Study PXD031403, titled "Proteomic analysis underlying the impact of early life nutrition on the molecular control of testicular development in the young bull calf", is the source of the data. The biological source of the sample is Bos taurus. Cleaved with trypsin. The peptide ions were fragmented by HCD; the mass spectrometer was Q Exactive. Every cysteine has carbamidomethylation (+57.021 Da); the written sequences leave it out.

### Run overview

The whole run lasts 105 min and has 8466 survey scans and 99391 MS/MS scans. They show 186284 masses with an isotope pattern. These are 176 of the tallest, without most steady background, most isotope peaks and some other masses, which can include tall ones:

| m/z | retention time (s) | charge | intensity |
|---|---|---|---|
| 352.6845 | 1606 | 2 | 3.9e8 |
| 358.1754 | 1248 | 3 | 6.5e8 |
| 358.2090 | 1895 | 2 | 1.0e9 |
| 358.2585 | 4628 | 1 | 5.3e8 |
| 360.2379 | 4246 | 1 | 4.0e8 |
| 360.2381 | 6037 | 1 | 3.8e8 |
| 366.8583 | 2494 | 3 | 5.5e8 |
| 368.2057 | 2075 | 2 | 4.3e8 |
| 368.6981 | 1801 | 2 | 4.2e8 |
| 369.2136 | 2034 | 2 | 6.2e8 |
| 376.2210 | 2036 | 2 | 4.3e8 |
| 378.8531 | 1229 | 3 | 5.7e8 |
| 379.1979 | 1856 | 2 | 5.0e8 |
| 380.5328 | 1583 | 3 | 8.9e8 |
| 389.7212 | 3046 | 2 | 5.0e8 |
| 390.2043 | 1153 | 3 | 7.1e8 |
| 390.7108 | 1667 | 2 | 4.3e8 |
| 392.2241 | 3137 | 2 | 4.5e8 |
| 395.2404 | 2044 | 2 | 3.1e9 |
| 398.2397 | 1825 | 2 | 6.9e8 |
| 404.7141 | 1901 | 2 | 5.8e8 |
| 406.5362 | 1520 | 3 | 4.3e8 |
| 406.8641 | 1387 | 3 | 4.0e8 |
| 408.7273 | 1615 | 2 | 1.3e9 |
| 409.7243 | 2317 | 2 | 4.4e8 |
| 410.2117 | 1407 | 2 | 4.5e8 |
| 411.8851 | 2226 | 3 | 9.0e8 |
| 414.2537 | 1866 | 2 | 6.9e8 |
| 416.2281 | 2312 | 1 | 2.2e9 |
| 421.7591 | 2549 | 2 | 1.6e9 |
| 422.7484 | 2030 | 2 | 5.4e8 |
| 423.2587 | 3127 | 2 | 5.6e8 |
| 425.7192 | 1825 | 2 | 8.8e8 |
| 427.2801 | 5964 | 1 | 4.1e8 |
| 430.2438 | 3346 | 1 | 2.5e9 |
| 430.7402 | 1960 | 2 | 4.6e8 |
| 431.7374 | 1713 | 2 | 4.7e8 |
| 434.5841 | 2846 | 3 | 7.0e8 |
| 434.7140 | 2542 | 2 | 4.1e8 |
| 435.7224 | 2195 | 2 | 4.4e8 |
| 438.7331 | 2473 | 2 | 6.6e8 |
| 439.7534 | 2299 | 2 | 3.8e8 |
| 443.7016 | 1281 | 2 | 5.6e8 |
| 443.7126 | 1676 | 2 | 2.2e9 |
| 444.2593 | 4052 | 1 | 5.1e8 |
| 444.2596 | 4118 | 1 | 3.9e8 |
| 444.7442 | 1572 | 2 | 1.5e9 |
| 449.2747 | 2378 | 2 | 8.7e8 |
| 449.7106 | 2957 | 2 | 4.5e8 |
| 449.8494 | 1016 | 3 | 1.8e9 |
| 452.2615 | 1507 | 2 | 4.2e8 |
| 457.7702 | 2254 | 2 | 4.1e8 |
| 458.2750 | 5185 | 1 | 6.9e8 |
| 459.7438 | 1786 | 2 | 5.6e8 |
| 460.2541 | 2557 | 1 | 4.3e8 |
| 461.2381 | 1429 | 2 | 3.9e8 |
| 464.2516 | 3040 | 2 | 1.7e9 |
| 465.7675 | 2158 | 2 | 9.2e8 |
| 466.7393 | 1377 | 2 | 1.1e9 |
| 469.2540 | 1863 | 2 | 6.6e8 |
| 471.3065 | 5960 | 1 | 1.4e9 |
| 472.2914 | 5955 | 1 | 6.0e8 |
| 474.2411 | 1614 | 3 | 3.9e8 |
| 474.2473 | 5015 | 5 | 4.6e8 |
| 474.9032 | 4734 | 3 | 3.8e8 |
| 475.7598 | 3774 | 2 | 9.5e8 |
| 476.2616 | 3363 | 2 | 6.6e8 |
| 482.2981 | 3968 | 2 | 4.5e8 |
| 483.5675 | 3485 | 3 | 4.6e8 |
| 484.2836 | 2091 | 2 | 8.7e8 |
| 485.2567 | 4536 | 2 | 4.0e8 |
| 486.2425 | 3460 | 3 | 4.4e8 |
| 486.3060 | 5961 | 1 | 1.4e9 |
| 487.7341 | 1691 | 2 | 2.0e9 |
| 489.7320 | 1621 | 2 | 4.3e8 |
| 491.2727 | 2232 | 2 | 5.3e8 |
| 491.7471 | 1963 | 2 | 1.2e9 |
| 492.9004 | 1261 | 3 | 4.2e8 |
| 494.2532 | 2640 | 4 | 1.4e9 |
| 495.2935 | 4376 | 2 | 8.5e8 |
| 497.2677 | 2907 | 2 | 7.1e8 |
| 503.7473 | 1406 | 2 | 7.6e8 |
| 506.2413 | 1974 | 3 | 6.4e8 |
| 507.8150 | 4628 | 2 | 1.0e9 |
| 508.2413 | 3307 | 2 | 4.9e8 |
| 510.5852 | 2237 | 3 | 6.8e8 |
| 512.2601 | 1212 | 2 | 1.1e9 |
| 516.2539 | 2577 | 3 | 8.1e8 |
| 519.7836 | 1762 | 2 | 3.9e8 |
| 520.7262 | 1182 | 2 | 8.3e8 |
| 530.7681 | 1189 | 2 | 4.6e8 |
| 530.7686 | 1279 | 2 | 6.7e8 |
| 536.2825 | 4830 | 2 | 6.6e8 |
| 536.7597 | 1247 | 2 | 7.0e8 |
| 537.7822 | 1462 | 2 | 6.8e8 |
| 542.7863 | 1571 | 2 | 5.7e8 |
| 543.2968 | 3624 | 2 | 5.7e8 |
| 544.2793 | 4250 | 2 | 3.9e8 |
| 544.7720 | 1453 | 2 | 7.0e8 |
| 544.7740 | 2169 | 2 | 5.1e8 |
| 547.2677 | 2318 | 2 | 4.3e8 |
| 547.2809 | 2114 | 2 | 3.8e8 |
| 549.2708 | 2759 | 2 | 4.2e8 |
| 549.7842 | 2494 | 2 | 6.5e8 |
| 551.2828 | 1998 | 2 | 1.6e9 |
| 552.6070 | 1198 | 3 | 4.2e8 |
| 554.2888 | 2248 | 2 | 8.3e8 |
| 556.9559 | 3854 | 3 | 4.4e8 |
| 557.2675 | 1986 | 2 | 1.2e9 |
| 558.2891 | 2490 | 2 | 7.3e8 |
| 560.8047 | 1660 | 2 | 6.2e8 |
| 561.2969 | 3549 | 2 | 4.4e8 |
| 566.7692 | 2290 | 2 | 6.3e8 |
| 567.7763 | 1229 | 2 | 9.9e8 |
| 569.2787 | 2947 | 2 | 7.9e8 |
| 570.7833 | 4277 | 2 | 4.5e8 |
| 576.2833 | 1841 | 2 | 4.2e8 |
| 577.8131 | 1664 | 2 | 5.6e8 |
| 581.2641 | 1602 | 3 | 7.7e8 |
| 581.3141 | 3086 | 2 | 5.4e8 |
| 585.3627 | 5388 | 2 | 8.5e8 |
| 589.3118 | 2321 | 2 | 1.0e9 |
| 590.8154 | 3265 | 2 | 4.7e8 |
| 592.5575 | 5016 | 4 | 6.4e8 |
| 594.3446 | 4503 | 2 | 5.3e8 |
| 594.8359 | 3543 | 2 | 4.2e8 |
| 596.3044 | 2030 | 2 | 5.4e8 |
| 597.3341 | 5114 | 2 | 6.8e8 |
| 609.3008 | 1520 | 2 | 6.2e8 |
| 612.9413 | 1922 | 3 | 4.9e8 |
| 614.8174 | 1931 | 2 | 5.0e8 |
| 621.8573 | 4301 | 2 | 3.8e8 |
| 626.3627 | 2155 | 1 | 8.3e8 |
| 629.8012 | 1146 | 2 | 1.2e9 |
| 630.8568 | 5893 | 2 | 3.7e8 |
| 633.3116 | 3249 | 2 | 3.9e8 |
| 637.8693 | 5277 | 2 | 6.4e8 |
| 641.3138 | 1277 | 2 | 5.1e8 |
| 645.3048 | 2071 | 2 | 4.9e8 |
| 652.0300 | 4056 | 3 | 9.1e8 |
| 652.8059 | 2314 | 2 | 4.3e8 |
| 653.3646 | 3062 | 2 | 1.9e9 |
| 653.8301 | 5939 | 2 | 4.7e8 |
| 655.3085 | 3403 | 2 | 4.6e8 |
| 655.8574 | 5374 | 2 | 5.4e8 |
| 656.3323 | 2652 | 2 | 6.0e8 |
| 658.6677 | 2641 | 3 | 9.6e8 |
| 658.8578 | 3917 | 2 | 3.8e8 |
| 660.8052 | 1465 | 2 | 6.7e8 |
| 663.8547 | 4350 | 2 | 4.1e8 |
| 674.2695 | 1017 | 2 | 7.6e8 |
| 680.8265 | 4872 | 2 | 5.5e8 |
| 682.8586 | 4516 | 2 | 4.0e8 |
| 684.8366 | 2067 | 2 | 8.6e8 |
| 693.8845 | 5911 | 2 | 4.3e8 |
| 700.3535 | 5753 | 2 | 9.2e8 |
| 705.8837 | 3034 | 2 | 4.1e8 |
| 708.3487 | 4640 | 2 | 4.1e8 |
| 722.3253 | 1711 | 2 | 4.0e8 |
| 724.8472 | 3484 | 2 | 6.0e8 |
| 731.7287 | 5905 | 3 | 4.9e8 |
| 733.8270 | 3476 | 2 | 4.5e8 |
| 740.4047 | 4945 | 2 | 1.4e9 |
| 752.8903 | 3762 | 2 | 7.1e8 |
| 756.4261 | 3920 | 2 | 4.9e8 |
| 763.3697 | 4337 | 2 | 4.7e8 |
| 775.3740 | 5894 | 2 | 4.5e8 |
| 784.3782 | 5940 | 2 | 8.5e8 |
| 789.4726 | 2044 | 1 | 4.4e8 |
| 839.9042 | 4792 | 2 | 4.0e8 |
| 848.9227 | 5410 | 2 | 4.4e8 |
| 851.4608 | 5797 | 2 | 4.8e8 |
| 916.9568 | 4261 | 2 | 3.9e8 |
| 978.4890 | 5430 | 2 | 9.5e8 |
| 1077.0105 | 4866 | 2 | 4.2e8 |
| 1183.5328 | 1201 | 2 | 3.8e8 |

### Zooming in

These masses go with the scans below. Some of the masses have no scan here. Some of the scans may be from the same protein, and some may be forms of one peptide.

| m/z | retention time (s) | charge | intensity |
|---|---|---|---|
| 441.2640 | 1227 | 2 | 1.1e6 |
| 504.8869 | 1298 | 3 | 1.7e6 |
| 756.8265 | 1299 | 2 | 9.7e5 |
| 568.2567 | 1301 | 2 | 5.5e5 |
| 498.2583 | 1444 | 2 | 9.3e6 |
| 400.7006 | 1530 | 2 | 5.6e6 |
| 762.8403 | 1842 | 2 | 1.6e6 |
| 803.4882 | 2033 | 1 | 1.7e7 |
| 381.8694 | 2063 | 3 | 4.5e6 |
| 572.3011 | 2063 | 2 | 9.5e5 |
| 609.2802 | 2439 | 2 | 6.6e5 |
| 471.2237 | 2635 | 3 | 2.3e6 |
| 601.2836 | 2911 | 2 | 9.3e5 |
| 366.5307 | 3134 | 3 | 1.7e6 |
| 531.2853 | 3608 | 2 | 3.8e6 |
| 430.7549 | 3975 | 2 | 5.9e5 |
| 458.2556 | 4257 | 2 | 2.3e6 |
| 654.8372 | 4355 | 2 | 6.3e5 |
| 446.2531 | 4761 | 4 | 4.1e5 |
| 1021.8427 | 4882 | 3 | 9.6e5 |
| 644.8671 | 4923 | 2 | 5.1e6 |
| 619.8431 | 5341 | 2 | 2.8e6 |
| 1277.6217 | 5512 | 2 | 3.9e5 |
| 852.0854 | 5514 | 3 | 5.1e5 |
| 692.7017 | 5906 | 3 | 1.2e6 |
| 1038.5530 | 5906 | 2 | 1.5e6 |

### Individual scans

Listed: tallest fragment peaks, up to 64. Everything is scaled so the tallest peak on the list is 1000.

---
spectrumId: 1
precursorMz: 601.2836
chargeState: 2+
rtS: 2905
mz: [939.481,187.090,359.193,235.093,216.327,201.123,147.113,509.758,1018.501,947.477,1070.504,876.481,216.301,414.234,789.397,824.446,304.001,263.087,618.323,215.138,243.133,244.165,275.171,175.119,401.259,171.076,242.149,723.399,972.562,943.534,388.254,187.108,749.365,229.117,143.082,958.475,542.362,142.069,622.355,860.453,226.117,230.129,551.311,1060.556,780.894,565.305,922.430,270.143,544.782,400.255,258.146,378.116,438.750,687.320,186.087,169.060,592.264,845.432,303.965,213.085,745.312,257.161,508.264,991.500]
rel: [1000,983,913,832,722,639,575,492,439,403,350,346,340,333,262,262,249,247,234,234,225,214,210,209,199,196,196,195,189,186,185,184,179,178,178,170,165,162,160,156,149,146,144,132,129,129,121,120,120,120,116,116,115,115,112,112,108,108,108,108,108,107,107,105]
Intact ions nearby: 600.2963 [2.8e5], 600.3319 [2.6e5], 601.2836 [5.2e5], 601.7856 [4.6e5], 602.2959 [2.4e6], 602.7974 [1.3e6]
Possible peptides:
1. MMDTTAYLQK (firm, 99%)
Protein: UDP-glucose ceramide glucosyltransferase-like 1 (UGGT2, A0AAA9RVW3)
Peak identities:
y1	147.113
a2	235.093
y2-18	257.161
y2-17	258.146
b2	263.087
y2	275.171
b3	378.116
y3	388.254
y4	551.311
y5	622.355
y6	723.399
y7	824.446
y8	939.481
y9	1070.504

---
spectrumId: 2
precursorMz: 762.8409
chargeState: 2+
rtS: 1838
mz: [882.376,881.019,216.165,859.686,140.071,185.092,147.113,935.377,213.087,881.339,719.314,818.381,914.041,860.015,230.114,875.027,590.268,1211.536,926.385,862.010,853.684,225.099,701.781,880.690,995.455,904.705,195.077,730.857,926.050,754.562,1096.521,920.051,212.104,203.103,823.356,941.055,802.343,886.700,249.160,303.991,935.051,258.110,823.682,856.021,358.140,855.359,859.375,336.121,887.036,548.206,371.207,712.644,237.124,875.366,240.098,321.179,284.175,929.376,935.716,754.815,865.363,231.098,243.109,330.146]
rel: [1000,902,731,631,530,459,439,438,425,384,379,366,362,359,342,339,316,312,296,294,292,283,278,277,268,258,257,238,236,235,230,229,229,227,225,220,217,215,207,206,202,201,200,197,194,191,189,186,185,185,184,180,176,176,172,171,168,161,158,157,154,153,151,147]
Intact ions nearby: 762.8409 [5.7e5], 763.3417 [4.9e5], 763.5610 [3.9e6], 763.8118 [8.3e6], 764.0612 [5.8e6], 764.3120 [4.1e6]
Possible peptides:
1. ANQDTIYEGM[+15.9949]GGPR (fair, 80%)
2. ANQDTIYEGMGGP[+15.9949]R (speculative, 10%)
The site of the modification is ambiguous.
Protein: Collagen type V alpha 1 chain (COL5A1, A0AAA9TLZ9)
Peak identities for the first candidate:
y6	590.268
y7	719.314
y8-64	818.381
y8-17	865.363
y8	882.376
y9	995.455
y10	1096.521
y11	1211.536

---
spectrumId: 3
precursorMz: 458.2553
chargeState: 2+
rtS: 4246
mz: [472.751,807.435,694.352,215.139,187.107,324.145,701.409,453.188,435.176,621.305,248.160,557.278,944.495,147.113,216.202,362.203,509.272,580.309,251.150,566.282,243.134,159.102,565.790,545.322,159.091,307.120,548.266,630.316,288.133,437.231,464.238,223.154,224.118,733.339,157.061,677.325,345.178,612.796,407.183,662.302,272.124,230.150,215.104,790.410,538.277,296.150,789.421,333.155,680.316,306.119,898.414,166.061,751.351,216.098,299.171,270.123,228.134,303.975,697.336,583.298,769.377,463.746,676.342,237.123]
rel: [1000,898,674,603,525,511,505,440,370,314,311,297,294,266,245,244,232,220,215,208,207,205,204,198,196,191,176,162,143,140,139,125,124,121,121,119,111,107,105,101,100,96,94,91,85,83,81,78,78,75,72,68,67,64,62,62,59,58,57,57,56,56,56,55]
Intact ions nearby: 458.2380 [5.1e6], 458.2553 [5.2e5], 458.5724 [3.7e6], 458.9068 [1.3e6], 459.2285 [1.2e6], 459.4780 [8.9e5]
Possible peptides:
1. DVGVALWR (good, 90%)
Protein: UDP-glucose ceramide glucosyltransferase-like 1 (UGGT2, A0AAA9RVW3)
Peak identities:
imm W	159.091
a2	187.107
b2	215.104
b3	272.124
y4	545.322
y6	701.409
Another precursor seems to contribute: IEWHLNAFNTK (3+, m/z 458.24): y1 147.113, b2 243.134, y2 248.160, y3 362.203, y4 509.272, y5 580.309, y6 694.352, y7 807.435, y8 944.495

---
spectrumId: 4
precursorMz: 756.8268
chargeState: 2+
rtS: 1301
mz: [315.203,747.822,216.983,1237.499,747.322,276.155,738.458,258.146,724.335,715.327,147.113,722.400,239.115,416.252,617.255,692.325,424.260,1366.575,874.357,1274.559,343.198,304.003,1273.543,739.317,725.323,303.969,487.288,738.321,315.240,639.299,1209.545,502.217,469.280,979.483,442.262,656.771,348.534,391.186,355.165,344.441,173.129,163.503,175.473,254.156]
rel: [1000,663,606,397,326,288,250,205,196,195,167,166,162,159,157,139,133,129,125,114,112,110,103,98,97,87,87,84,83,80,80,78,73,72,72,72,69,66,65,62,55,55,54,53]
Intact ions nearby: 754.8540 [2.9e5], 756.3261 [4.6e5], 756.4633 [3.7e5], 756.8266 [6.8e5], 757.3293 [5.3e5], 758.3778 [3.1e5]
Possible peptides:
1. ERTDDEQFTDEK (firm, 99%)
Protein: Calcium binding protein 39 like (CAB39L, F1MMV6)
Peak identities:
y1	147.113
y2-18	258.146
y2	276.155
y3	391.186
b5	617.255
y5	639.299
precursor-18^2	747.822
b7	874.357
b10	1237.499
y11-17	1366.575

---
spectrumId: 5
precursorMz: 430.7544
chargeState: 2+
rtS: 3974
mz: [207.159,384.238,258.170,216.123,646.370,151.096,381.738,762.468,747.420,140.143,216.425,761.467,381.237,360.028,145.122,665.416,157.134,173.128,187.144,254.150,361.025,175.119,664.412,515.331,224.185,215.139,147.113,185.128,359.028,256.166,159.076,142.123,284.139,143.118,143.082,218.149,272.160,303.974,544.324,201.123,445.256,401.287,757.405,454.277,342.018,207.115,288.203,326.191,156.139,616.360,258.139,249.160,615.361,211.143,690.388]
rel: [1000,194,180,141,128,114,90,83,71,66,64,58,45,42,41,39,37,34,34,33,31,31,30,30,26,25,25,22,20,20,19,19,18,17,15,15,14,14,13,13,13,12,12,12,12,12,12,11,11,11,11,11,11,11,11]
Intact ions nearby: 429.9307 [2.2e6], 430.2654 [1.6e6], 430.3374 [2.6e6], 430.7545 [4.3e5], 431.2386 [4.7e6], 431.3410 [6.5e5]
Possible peptides:
1. LTMNLLR (firm, 99%)
Protein: Calcium binding protein 39 like (CAB39L, F1MMV6)
Peak identities:
y1	175.119
a2	187.144
b2	215.139
y4^2	258.170
y2	288.203
y3	401.287
y4	515.331
y5	646.370
y6	747.420

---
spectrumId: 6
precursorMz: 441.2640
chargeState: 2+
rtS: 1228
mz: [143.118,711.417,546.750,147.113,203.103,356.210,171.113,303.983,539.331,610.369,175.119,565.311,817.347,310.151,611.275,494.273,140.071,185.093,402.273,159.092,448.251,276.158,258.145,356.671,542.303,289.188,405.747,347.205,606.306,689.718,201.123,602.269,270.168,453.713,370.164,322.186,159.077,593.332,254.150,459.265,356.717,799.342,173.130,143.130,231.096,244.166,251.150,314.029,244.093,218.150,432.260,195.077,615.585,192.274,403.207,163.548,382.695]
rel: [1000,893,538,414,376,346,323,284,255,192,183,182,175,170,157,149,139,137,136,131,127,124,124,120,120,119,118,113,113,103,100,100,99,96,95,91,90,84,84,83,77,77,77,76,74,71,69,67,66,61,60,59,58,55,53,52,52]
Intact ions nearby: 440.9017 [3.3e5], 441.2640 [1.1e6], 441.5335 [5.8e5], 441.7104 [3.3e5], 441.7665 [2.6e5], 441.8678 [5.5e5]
Possible peptides:
1. AVTAHLAAK (firm, 99%)
Protein: UDP-glucose ceramide glucosyltransferase-like 1 (UGGT2, A0AAA9RVW3)
Peak identities:
a2	143.118
y1	147.113
b2	171.113
y2-17	201.123
y2	218.150
a3	244.166
internal HL	251.150
b3-18	254.150
y5^2	270.168
y3	289.188
internal TAH	310.151
internal AHL	322.186
y7-18^2	347.205
y7^2	356.210
y4	402.273
y8^2	405.747
precursor-18^2	432.260
y5	539.331
b6	593.332
y6	610.369
y7	711.417

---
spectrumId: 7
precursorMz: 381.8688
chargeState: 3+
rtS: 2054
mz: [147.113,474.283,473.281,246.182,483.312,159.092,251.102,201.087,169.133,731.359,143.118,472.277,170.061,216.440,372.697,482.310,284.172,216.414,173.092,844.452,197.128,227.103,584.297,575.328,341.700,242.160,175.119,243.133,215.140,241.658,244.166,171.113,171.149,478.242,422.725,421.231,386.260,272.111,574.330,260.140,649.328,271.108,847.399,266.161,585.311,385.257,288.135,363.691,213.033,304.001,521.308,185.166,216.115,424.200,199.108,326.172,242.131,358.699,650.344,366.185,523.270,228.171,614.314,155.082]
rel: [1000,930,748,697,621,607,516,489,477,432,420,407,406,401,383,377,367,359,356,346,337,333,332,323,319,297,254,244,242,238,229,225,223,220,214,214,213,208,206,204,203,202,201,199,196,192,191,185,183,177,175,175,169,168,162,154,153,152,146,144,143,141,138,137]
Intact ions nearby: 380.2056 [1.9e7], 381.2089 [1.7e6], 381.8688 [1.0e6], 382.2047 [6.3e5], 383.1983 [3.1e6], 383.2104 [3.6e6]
Possible peptides:
1. VAELFYHHK (firm, 99%)
Protein: UDP-glucose ceramide glucosyltransferase-like 1 (UGGT2, A0AAA9RVW3)
Peak identities:
a2	143.118
y1	147.113
b2	171.113
y2-18	266.161
y2	284.172
y5^2	366.185
y3	421.231
y6^2	422.725
y7-18^2	478.242
y4	584.297
y5	731.359
y6	844.452

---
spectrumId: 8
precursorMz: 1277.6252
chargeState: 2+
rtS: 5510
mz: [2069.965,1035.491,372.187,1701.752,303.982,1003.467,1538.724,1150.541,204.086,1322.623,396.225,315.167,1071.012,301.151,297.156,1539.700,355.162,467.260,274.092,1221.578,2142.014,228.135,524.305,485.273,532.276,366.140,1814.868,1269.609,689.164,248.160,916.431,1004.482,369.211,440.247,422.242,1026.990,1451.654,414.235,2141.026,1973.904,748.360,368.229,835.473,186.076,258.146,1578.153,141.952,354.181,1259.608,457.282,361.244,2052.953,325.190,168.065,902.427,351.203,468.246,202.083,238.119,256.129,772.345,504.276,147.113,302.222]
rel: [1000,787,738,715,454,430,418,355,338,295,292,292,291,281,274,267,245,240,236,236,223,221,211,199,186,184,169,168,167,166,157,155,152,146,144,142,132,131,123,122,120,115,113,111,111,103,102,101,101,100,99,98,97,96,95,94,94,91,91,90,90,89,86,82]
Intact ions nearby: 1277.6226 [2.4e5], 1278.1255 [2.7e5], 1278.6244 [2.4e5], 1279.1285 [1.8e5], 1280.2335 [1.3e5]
Possible peptides:
1. INSVAPGTIYSETAFSNYDYLTK (firm, 99%)
Protein: Peroxisomal trans-2-enoyl-CoA reductase (PECR, A0AAA9TJG9)
Peak identities:
y1	147.113
internal NS	202.083
b2	228.135
internal PGT-18	238.119
y2	248.160
internal PGT	256.129
internal SVA	258.146
b3-18	297.156
internal NSV	301.151
b3	315.167
internal VAPG	325.190
y3	361.244
internal PGTI	369.211
internal NSVA	372.187
b4-18	396.225
b4	414.235
b5-18	467.260
b5-17	468.246
b5	485.273
y4	524.305
internal PGTIY	532.276
b9-18	835.473
y7	916.431
y8	1003.467
y18-17^2	1026.990
y18^2	1035.491
y19^2	1071.012
y9	1150.541
y10	1221.578
y11	1322.623
y12	1451.654
y13	1538.724
y14	1701.752
y15	1814.868
y18-17	2052.953
y18	2069.965
y19	2141.026
y19+i	2142.014

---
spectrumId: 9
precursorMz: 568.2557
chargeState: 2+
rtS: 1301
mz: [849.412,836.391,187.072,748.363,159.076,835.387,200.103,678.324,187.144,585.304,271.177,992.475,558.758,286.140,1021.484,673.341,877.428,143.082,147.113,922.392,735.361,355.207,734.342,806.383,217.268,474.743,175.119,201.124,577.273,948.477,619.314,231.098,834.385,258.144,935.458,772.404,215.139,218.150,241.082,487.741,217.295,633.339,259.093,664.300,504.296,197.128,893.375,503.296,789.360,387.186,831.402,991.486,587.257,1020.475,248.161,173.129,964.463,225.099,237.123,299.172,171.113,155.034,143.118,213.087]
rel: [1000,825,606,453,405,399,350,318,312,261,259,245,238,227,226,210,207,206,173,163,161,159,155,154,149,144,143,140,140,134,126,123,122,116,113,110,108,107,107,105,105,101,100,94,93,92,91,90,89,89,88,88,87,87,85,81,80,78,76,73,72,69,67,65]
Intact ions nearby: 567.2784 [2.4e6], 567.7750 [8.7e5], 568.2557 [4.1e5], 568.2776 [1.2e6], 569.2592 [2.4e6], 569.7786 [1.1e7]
Possible peptides:
1. EEAQTCLER (good, 90%)
Protein: FYVE and coiled-coil domain autophagy adaptor 1 (FYCO1, A0AAA9SH98)
Peak identities:
y1	175.119
a2	231.098
b2-18	241.082
b2	259.093
y4	577.273
y5	678.324
y6-17	789.360
y6	806.383
y7	877.428
Another precursor seems to contribute: DAVTYTEHAK (2+, m/z 567.78): y1 147.113, b2 187.072, y2 218.150, b3 286.140, y3 355.207, b4 387.186, y5 585.304, y6 748.363, y7 849.412, y8 948.477

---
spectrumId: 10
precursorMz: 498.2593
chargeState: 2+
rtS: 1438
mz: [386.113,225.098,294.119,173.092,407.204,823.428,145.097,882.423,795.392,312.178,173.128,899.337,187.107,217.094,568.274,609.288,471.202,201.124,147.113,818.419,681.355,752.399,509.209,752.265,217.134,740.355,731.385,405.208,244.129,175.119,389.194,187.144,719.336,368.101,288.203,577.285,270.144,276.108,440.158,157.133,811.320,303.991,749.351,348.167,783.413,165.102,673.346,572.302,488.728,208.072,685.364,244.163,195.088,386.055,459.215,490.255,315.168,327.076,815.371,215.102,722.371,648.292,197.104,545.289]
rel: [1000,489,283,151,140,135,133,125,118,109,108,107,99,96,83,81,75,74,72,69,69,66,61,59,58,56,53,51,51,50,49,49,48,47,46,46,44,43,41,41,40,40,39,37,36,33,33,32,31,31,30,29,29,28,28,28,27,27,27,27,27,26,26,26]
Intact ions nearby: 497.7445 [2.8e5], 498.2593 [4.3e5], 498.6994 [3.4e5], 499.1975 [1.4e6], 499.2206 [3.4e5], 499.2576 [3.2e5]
Possible peptides:
1. TAAAIYSGNK (firm, 99%)
Protein: UDP-glucose ceramide glucosyltransferase-like 1 (UGGT2, A0AAA9RVW3)
Peak identities:
a2	145.097
y1	147.113
b2	173.092
b3	244.129
b4	315.168
y4	405.208
y5	568.274
y6	681.355
y7	752.399
y8	823.428

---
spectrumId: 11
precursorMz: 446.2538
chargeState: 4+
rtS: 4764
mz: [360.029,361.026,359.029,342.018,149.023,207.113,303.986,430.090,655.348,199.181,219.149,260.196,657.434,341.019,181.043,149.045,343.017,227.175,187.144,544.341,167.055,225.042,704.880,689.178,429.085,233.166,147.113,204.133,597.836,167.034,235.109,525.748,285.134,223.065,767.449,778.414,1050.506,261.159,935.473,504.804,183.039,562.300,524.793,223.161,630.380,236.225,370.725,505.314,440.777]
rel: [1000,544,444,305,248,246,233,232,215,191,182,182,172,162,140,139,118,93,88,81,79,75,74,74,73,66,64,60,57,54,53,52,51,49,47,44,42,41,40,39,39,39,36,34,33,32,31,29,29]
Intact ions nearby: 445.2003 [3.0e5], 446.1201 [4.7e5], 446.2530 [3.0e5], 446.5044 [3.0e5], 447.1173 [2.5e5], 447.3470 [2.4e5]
Possible peptides:
1. IIFVDADQIVRHDLK (firm, 99%)
Protein: UDP-glucose ceramide glucosyltransferase-like 1 (UGGT2, A0AAA9RVW3)
Peak identities:
y1	147.113
a2	199.181
b2	227.175
y2	260.196
y7^2	440.777
y8^2	504.804
y10^2	597.836
y11^2	655.348
y12^2	704.880
y6	767.449
y13^2	778.414

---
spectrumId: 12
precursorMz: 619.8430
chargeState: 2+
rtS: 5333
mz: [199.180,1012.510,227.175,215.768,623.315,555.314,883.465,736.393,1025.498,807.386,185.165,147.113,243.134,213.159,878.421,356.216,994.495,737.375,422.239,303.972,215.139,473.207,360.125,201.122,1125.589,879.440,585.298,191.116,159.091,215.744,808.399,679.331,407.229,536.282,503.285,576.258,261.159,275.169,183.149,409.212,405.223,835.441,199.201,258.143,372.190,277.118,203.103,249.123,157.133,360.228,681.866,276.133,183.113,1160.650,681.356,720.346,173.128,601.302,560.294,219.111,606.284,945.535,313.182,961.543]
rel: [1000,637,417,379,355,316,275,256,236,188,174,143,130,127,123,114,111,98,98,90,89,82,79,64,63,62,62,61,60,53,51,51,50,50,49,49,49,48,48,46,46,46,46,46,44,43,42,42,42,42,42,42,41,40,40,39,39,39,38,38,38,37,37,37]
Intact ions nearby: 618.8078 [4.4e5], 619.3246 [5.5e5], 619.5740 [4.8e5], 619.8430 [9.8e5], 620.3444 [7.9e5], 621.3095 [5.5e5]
Possible peptides:
1. LIEFLSNFQK (firm, 99%)
Protein: Calcium binding protein 39 like (CAB39L, F1MMV6)
Peak identities:
y1	147.113
internal LS-28	173.128
internal LS-18	183.113
a2	199.180
internal LS	201.122
internal IE-28	215.139
b2	227.175
internal IE	243.134
internal EF-28	249.123
y2-17	258.143
internal FL	261.159
y2	275.169
internal FQ	276.133
internal EF	277.118
b3	356.216
y3	422.239
b4	503.285
y4	536.282
y5-17	606.284
y5	623.315
y6	736.393
y7	883.465
y8-18	994.495
y8	1012.510
y9	1125.589
Another precursor seems to contribute: IVFAAGNFWGR (2+, m/z 619.33): b2 213.159, b3 360.228, y5 679.331, y7 807.386, y8 878.421, y9 1025.498

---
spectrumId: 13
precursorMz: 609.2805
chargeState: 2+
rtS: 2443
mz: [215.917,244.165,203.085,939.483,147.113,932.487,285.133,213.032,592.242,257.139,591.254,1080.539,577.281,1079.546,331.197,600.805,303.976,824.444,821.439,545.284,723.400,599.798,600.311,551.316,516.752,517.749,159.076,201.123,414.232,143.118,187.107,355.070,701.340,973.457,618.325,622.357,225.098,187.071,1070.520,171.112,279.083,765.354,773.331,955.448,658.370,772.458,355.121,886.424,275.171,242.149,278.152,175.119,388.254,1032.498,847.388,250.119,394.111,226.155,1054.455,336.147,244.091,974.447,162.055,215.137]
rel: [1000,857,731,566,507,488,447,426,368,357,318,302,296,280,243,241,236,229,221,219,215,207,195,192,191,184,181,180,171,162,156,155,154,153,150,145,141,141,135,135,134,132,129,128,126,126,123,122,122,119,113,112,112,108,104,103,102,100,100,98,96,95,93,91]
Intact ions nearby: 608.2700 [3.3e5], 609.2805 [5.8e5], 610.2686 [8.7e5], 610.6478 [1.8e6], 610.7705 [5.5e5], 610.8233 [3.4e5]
Against scan 1, the neutral mass is about 15.99 Da heavier. Shared peaks include scan 1's y2, y3, y4, y5, y6, y7, y8 and y9. Shifted by that mass: that scan's b2 to 279.083, b3 to 394.111.
Possible peptides:
1. M[+15.9949]MDTTAYLQK (good, 90%)
2. MM[+15.9949]DTTAYLQK (speculative, 5%)
The site of the modification is ambiguous.
Protein: UDP-glucose ceramide glucosyltransferase-like 1 (UGGT2, A0AAA9RVW3)
Peak identities for the first candidate:
y1	147.113
y2	275.171
b2	279.083
y3	388.254
b3	394.111
y4	551.316
precursor-64^2	577.281
y5	622.357
y6	723.400
y7	824.444
y8	939.483
y9	1070.520
Another precursor seems to contribute: HFCGGTLISPK (2+, m/z 608.81): y2 244.165, b2 285.133, y3 331.197, y8 772.458, b8 886.424, y9 932.487, b9 973.457

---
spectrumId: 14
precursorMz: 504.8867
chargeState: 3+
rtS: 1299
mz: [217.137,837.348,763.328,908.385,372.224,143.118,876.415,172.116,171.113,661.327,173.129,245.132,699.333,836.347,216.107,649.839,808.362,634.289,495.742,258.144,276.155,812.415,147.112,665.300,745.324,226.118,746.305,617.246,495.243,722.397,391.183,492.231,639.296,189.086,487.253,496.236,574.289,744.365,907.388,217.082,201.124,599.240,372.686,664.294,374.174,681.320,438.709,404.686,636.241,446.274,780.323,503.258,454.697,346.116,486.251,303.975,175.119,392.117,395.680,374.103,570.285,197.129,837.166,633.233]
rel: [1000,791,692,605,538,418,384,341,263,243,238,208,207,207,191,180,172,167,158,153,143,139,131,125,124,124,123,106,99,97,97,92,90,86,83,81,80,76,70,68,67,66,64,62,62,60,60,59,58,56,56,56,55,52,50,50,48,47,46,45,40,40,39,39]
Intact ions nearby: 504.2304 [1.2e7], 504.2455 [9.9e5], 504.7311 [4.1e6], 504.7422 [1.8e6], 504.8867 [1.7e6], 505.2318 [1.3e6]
Same neutral mass as scan 4, in a different charge state and at about the same time. Recurring here: scan 4's b5, y1, y2, y3 and y5.
Possible peptides:
1. ERTDDEQFTDEK (good, 90%)
Protein: Calcium binding protein 39 like (CAB39L, F1MMV6)
Peak identities:
y1	147.112
y2-18	258.144
y2	276.155
y3	391.183
y4	492.231
b5-18	599.240
b5	617.246
y5	639.296
b6	746.305

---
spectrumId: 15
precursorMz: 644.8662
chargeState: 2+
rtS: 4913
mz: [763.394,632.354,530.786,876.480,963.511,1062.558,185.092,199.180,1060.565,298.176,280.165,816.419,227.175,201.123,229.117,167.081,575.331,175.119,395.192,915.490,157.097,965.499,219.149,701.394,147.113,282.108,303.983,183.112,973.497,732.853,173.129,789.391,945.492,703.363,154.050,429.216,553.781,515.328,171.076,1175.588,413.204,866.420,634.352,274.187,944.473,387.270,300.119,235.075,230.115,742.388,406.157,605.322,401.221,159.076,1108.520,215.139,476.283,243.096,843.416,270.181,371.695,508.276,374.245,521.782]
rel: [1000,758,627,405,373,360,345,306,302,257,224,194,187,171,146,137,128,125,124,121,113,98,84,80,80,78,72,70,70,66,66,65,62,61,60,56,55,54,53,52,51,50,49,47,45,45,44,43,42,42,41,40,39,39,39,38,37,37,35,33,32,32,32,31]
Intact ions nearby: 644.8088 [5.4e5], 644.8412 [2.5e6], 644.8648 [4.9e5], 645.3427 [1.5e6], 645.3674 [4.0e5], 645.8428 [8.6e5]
Possible peptides:
1. IIFVDADQIVR (firm, 99%)
Protein: UDP-glucose ceramide glucosyltransferase-like 1 (UGGT2, A0AAA9RVW3)
Peak identities:
y1	175.119
a2	199.180
b2	227.175
y2	274.187
b3	374.245
y3	387.270
y4	515.328
y6	701.394
y7	816.419
y8	915.490
y9	1062.558
Another precursor seems to contribute: IDPSIMGGMIVR (2+, m/z 644.84): b2 229.117, b4 413.204, y5 575.331, y6 632.354, y7 763.394, y8 876.480, y9 963.511, y10 1060.565, y11 1175.588

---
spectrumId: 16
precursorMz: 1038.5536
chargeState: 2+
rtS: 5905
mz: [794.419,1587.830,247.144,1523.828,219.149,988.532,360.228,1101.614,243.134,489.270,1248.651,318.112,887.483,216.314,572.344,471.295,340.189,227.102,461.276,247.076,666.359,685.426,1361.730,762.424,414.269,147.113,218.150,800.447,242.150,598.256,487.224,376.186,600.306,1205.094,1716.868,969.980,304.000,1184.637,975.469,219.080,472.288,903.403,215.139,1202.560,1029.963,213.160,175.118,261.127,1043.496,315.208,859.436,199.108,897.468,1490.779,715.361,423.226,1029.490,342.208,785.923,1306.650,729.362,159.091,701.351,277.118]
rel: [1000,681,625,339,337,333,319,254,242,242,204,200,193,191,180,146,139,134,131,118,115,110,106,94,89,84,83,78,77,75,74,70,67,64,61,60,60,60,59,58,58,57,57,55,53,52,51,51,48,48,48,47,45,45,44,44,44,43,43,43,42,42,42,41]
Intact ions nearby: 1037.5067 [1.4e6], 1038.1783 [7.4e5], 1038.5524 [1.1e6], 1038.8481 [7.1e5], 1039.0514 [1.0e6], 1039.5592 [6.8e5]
Possible peptides:
1. FVLEPELM[+15.9949]LTSDITGPVAK (firm, 99%)
Protein: UDP-glucose ceramide glucosyltransferase-like 1 (UGGT2, A0AAA9RVW3)
Peak identities:
y1	147.113
internal EP-28	199.108
internal VL	213.160
internal LT	215.139
y2	218.150
a2	219.149
internal EP	227.102
internal LE	243.134
b2	247.144
internal LM[+15.9949]	261.127
internal LEP	340.189
b3	360.228
y4	414.269
a4	461.276
y5	471.295
internal PELM[+15.9949]	487.224
b4	489.270
y6	572.344
internal PELM[+15.9949]L	600.306
y7	685.426
internal PELM[+15.9949]LT	701.351
b6	715.361
y15-64^2	762.424
y15^2	794.419
y8	800.447
y9	887.483
y10	988.532
y11	1101.614
y12	1248.651
y13	1361.730
y14	1490.779
y15-64	1523.828
y15	1587.830
y16	1716.868

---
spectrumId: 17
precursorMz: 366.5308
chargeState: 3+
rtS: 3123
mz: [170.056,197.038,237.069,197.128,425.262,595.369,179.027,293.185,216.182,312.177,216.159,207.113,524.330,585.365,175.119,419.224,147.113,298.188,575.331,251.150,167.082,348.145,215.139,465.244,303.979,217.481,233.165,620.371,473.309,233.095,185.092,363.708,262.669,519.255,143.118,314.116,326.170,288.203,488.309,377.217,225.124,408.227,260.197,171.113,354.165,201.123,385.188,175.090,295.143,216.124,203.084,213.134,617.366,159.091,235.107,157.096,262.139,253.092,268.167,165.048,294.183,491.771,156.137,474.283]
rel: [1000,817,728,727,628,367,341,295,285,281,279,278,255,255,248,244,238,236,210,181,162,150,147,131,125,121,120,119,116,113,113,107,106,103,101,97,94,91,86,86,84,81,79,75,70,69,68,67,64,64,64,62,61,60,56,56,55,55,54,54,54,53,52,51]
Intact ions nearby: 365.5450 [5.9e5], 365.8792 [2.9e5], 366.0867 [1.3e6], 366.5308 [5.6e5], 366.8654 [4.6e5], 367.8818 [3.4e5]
Possible peptides:
1. ELEMAVLHR (firm, 99%)
Protein: UDP-glucose ceramide glucosyltransferase-like 1 (UGGT2, A0AAA9RVW3)
Peak identities:
y1	175.119
y3^2	213.134
a2	215.139
b2-18	225.124
y4^2	262.669
y5^2	298.188
y2	312.177
b3-18	354.165
y6^2	363.708
y7-18^2	419.224
y3	425.262
y4	524.330
y5	595.369

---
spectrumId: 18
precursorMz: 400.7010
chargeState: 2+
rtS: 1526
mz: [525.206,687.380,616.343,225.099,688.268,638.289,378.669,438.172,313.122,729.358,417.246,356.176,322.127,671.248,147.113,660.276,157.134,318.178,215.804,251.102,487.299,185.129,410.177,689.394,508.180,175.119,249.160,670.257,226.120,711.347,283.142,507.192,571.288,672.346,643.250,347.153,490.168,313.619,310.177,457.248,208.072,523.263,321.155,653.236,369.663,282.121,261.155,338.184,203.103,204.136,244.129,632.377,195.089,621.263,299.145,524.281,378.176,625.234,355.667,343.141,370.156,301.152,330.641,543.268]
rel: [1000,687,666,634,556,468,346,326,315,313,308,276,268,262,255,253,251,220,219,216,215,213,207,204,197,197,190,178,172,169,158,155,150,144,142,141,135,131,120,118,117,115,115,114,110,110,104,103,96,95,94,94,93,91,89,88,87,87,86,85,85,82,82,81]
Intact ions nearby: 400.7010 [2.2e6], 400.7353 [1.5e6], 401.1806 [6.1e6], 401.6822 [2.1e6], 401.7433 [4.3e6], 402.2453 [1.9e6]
Possible peptides:
1. AGTNFYK (good, 90%)
Protein: UDP-glucose ceramide glucosyltransferase-like 1 (UGGT2, A0AAA9RVW3)
Peak identities:
y1	147.113
y2	310.177
y6-18^2	356.176
y3	457.248
y4	571.288
y5	672.346
y6-18	711.347
y6	729.358

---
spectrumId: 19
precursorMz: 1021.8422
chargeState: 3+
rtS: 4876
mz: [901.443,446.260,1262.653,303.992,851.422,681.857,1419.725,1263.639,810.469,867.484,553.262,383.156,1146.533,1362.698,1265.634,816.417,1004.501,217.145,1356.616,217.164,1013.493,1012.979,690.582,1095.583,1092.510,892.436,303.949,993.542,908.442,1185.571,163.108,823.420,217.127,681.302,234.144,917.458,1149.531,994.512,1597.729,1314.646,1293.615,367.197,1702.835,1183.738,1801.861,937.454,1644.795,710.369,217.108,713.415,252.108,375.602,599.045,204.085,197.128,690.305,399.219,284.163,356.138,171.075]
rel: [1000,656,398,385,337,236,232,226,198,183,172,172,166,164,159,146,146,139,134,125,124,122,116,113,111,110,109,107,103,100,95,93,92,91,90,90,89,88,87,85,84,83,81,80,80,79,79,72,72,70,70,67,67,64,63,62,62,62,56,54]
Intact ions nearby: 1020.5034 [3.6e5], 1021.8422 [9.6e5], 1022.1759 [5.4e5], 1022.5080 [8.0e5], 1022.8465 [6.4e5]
Possible peptides:
1. GIP[+15.9949]GPVGEQGLP[+15.9949]GAP[+15.9949]GPDGPP[+15.9949]GPMGPP[+15.9949]GLP[+15.9949]GLK (speculative, 35%)
2. something else (fair, 65%)
Protein: Collagen type V alpha 1 chain (COL5A1, A0AAA9TLZ9), if the peptide is right
Peak identities:
internal P[+15.9949]G	171.075
internal PV	197.128
b3	284.163
internal P[+15.9949]GPV	367.197
internal P[+15.9949]GPD	383.156
internal P[+15.9949]GPVGE	553.262
y14^2	681.857
y15^2	710.369
y7	713.415
y8	810.469
y17^2	816.417
b9	851.422
y9	867.484
y19-18^2	892.436
y19^2	901.443
b10	908.442
b11-17	1004.501
y22-18^2	1012.979
y22-17^2	1013.493
y11	1095.583
b14	1262.653
y13	1265.634
y14	1362.698
y15	1419.725
b18	1644.795
y19	1801.861

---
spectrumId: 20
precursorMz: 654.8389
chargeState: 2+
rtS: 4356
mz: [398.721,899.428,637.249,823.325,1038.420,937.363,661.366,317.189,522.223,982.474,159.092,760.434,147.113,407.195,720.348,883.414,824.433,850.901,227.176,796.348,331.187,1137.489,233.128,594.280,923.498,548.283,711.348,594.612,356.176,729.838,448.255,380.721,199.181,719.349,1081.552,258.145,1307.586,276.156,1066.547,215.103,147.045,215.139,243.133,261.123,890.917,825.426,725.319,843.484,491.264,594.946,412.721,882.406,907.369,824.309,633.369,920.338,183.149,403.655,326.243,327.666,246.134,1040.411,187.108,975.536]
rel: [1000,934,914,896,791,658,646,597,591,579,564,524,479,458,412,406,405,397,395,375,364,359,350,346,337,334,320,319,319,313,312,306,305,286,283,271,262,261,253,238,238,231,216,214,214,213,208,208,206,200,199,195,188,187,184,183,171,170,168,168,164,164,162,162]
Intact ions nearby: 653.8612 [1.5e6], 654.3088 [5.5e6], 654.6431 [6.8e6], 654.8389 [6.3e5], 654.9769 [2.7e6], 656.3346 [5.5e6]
Possible peptides:
1. IEENLDIFTSK (tentative, 45%)
2. something else (tentative, 55%)
Protein: Aftiphilin (AFTPH, E1BE06), if the peptide is right
Peak identities:
y1	147.113
a2	215.139
b2	243.133
y9	1066.547

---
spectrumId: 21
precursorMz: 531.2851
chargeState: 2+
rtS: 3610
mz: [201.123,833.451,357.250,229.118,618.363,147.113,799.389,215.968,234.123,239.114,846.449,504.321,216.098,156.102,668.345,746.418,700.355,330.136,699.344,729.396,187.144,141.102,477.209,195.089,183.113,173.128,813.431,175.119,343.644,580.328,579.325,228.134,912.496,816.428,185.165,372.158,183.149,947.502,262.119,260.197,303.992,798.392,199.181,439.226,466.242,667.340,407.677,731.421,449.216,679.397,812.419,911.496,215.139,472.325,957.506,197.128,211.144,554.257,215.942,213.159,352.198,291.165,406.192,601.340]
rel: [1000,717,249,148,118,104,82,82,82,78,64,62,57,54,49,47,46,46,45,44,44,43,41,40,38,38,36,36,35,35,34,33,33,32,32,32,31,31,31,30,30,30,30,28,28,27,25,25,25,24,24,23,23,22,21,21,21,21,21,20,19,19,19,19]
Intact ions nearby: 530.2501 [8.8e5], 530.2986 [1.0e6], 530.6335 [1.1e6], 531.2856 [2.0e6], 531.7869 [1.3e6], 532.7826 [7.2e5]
Possible peptides:
1. DISQNFPIK (firm, 99%)
Protein: UDP-glucose ceramide glucosyltransferase-like 1 (UGGT2, A0AAA9RVW3)
Peak identities:
y1	147.113
internal PI-28	183.149
a2	201.123
internal PI	211.144
internal SQ	216.098
b2	229.118
internal NF-28	234.123
y2	260.197
internal NF	262.119
y3	357.250
internal SQNF	477.209
y4	504.321
y5-17	601.340
y5	618.363
y6-17	729.396
y6	746.418
y7-17	816.428
y7	833.451

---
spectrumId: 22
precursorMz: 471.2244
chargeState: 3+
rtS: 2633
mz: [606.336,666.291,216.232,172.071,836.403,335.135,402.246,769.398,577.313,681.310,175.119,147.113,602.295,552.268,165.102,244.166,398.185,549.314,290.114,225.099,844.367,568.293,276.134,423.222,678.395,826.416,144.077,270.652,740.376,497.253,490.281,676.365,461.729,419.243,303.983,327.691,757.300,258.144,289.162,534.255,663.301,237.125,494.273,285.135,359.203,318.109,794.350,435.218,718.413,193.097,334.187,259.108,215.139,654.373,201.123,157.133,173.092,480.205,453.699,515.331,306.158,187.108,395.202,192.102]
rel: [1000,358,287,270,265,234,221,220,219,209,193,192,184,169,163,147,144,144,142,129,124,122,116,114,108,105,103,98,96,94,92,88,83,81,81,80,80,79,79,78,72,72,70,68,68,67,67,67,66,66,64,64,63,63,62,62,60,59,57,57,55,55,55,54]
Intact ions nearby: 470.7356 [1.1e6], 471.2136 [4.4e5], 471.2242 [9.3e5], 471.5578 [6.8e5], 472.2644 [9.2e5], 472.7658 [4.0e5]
Possible peptides:
1. LM[+15.9949]HVAYEEFEK (firm, 99%)
Protein: Cytoplasmic dynein 1 heavy chain 1 (DYNC1H1, E1BDX8)
Peak identities:
y1	147.113
y2-18	258.144
b3-64	334.187
b3	398.185
y3	423.222
b4	497.253
y4-18	534.255
y4	552.268
b5	568.293
y5-18	663.301
y5	681.310
y6	844.367

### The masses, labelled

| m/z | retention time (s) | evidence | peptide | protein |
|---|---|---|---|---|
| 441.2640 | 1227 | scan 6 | AVTAHLAAK | UGGT2 |
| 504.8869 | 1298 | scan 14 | ERTDDEQFTDEK | CAB39L |
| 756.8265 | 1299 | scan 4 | ERTDDEQFTDEK | CAB39L |
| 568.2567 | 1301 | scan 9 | EEAQTCLER | FYCO1 |
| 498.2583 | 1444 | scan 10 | TAAAIYSGNK | UGGT2 |
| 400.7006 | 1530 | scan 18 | AGTNFYK | UGGT2 |
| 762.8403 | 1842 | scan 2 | ANQDTIYEGM[+15.9949]GGPR (site uncertain) | COL5A1 |
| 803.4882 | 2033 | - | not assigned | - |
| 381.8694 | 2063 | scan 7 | VAELFYHHK | UGGT2 |
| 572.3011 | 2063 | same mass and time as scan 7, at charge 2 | VAELFYHHK | UGGT2 |
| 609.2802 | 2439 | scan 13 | M[+15.9949]MDTTAYLQK (site uncertain) | UGGT2 |
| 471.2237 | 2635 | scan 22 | LM[+15.9949]HVAYEEFEK | DYNC1H1 |
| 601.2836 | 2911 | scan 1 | MMDTTAYLQK | UGGT2 |
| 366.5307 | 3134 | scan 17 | ELEMAVLHR | UGGT2 |
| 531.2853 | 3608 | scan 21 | DISQNFPIK | UGGT2 |
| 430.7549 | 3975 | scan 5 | LTMNLLR | CAB39L |
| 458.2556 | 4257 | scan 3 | DVGVALWR | UGGT2 |
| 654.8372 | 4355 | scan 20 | IEENLDIFTSK (only a guess) | AFTPH, if the peptide is right |
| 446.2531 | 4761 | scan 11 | IIFVDADQIVRHDLK | UGGT2 |
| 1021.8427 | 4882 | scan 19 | GIP[+15.9949]GPVGEQGLP[+15.9949]GAP[+15.9949]GPDGPP[+15.9949]GPMGPP[+15.9949]GLP[+15.9949]GLK (only a guess) | COL5A1, if the peptide is right |
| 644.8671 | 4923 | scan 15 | IIFVDADQIVR | UGGT2 |
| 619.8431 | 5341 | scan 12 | LIEFLSNFQK | CAB39L |
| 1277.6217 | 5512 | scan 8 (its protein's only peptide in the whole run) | INSVAPGTIYSETAFSNYDYLTK | PECR (rests on one peptide) |
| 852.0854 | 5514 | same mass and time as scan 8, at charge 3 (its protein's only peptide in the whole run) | INSVAPGTIYSETAFSNYDYLTK | PECR (rests on one peptide) |
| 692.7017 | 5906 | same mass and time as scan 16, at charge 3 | FVLEPELM[+15.9949]LTSDITGPVAK | UGGT2 |
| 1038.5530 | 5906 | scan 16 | FVLEPELM[+15.9949]LTSDITGPVAK | UGGT2 |

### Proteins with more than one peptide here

- Scans 1, 3, 6, 7, 10, 11, 13, 15, 16, 17, 18 and 21: 11 peptides of UDP-glucose ceramide glucosyltransferase-like 1 (UGGT2, A0AAA9RVW3). These scans cover residues 32-40, 332-340, 500-508, 530-537, 602-608, 634-652, 815-824, 1014-1032 and 1330-1344 of its 1517 residues.
- Scans 4, 5, 12 and 14: 3 peptides of Calcium binding protein 39 like (CAB39L, F1MMV6). These scans cover residues 287-293 and 331-352 of its 367 residues.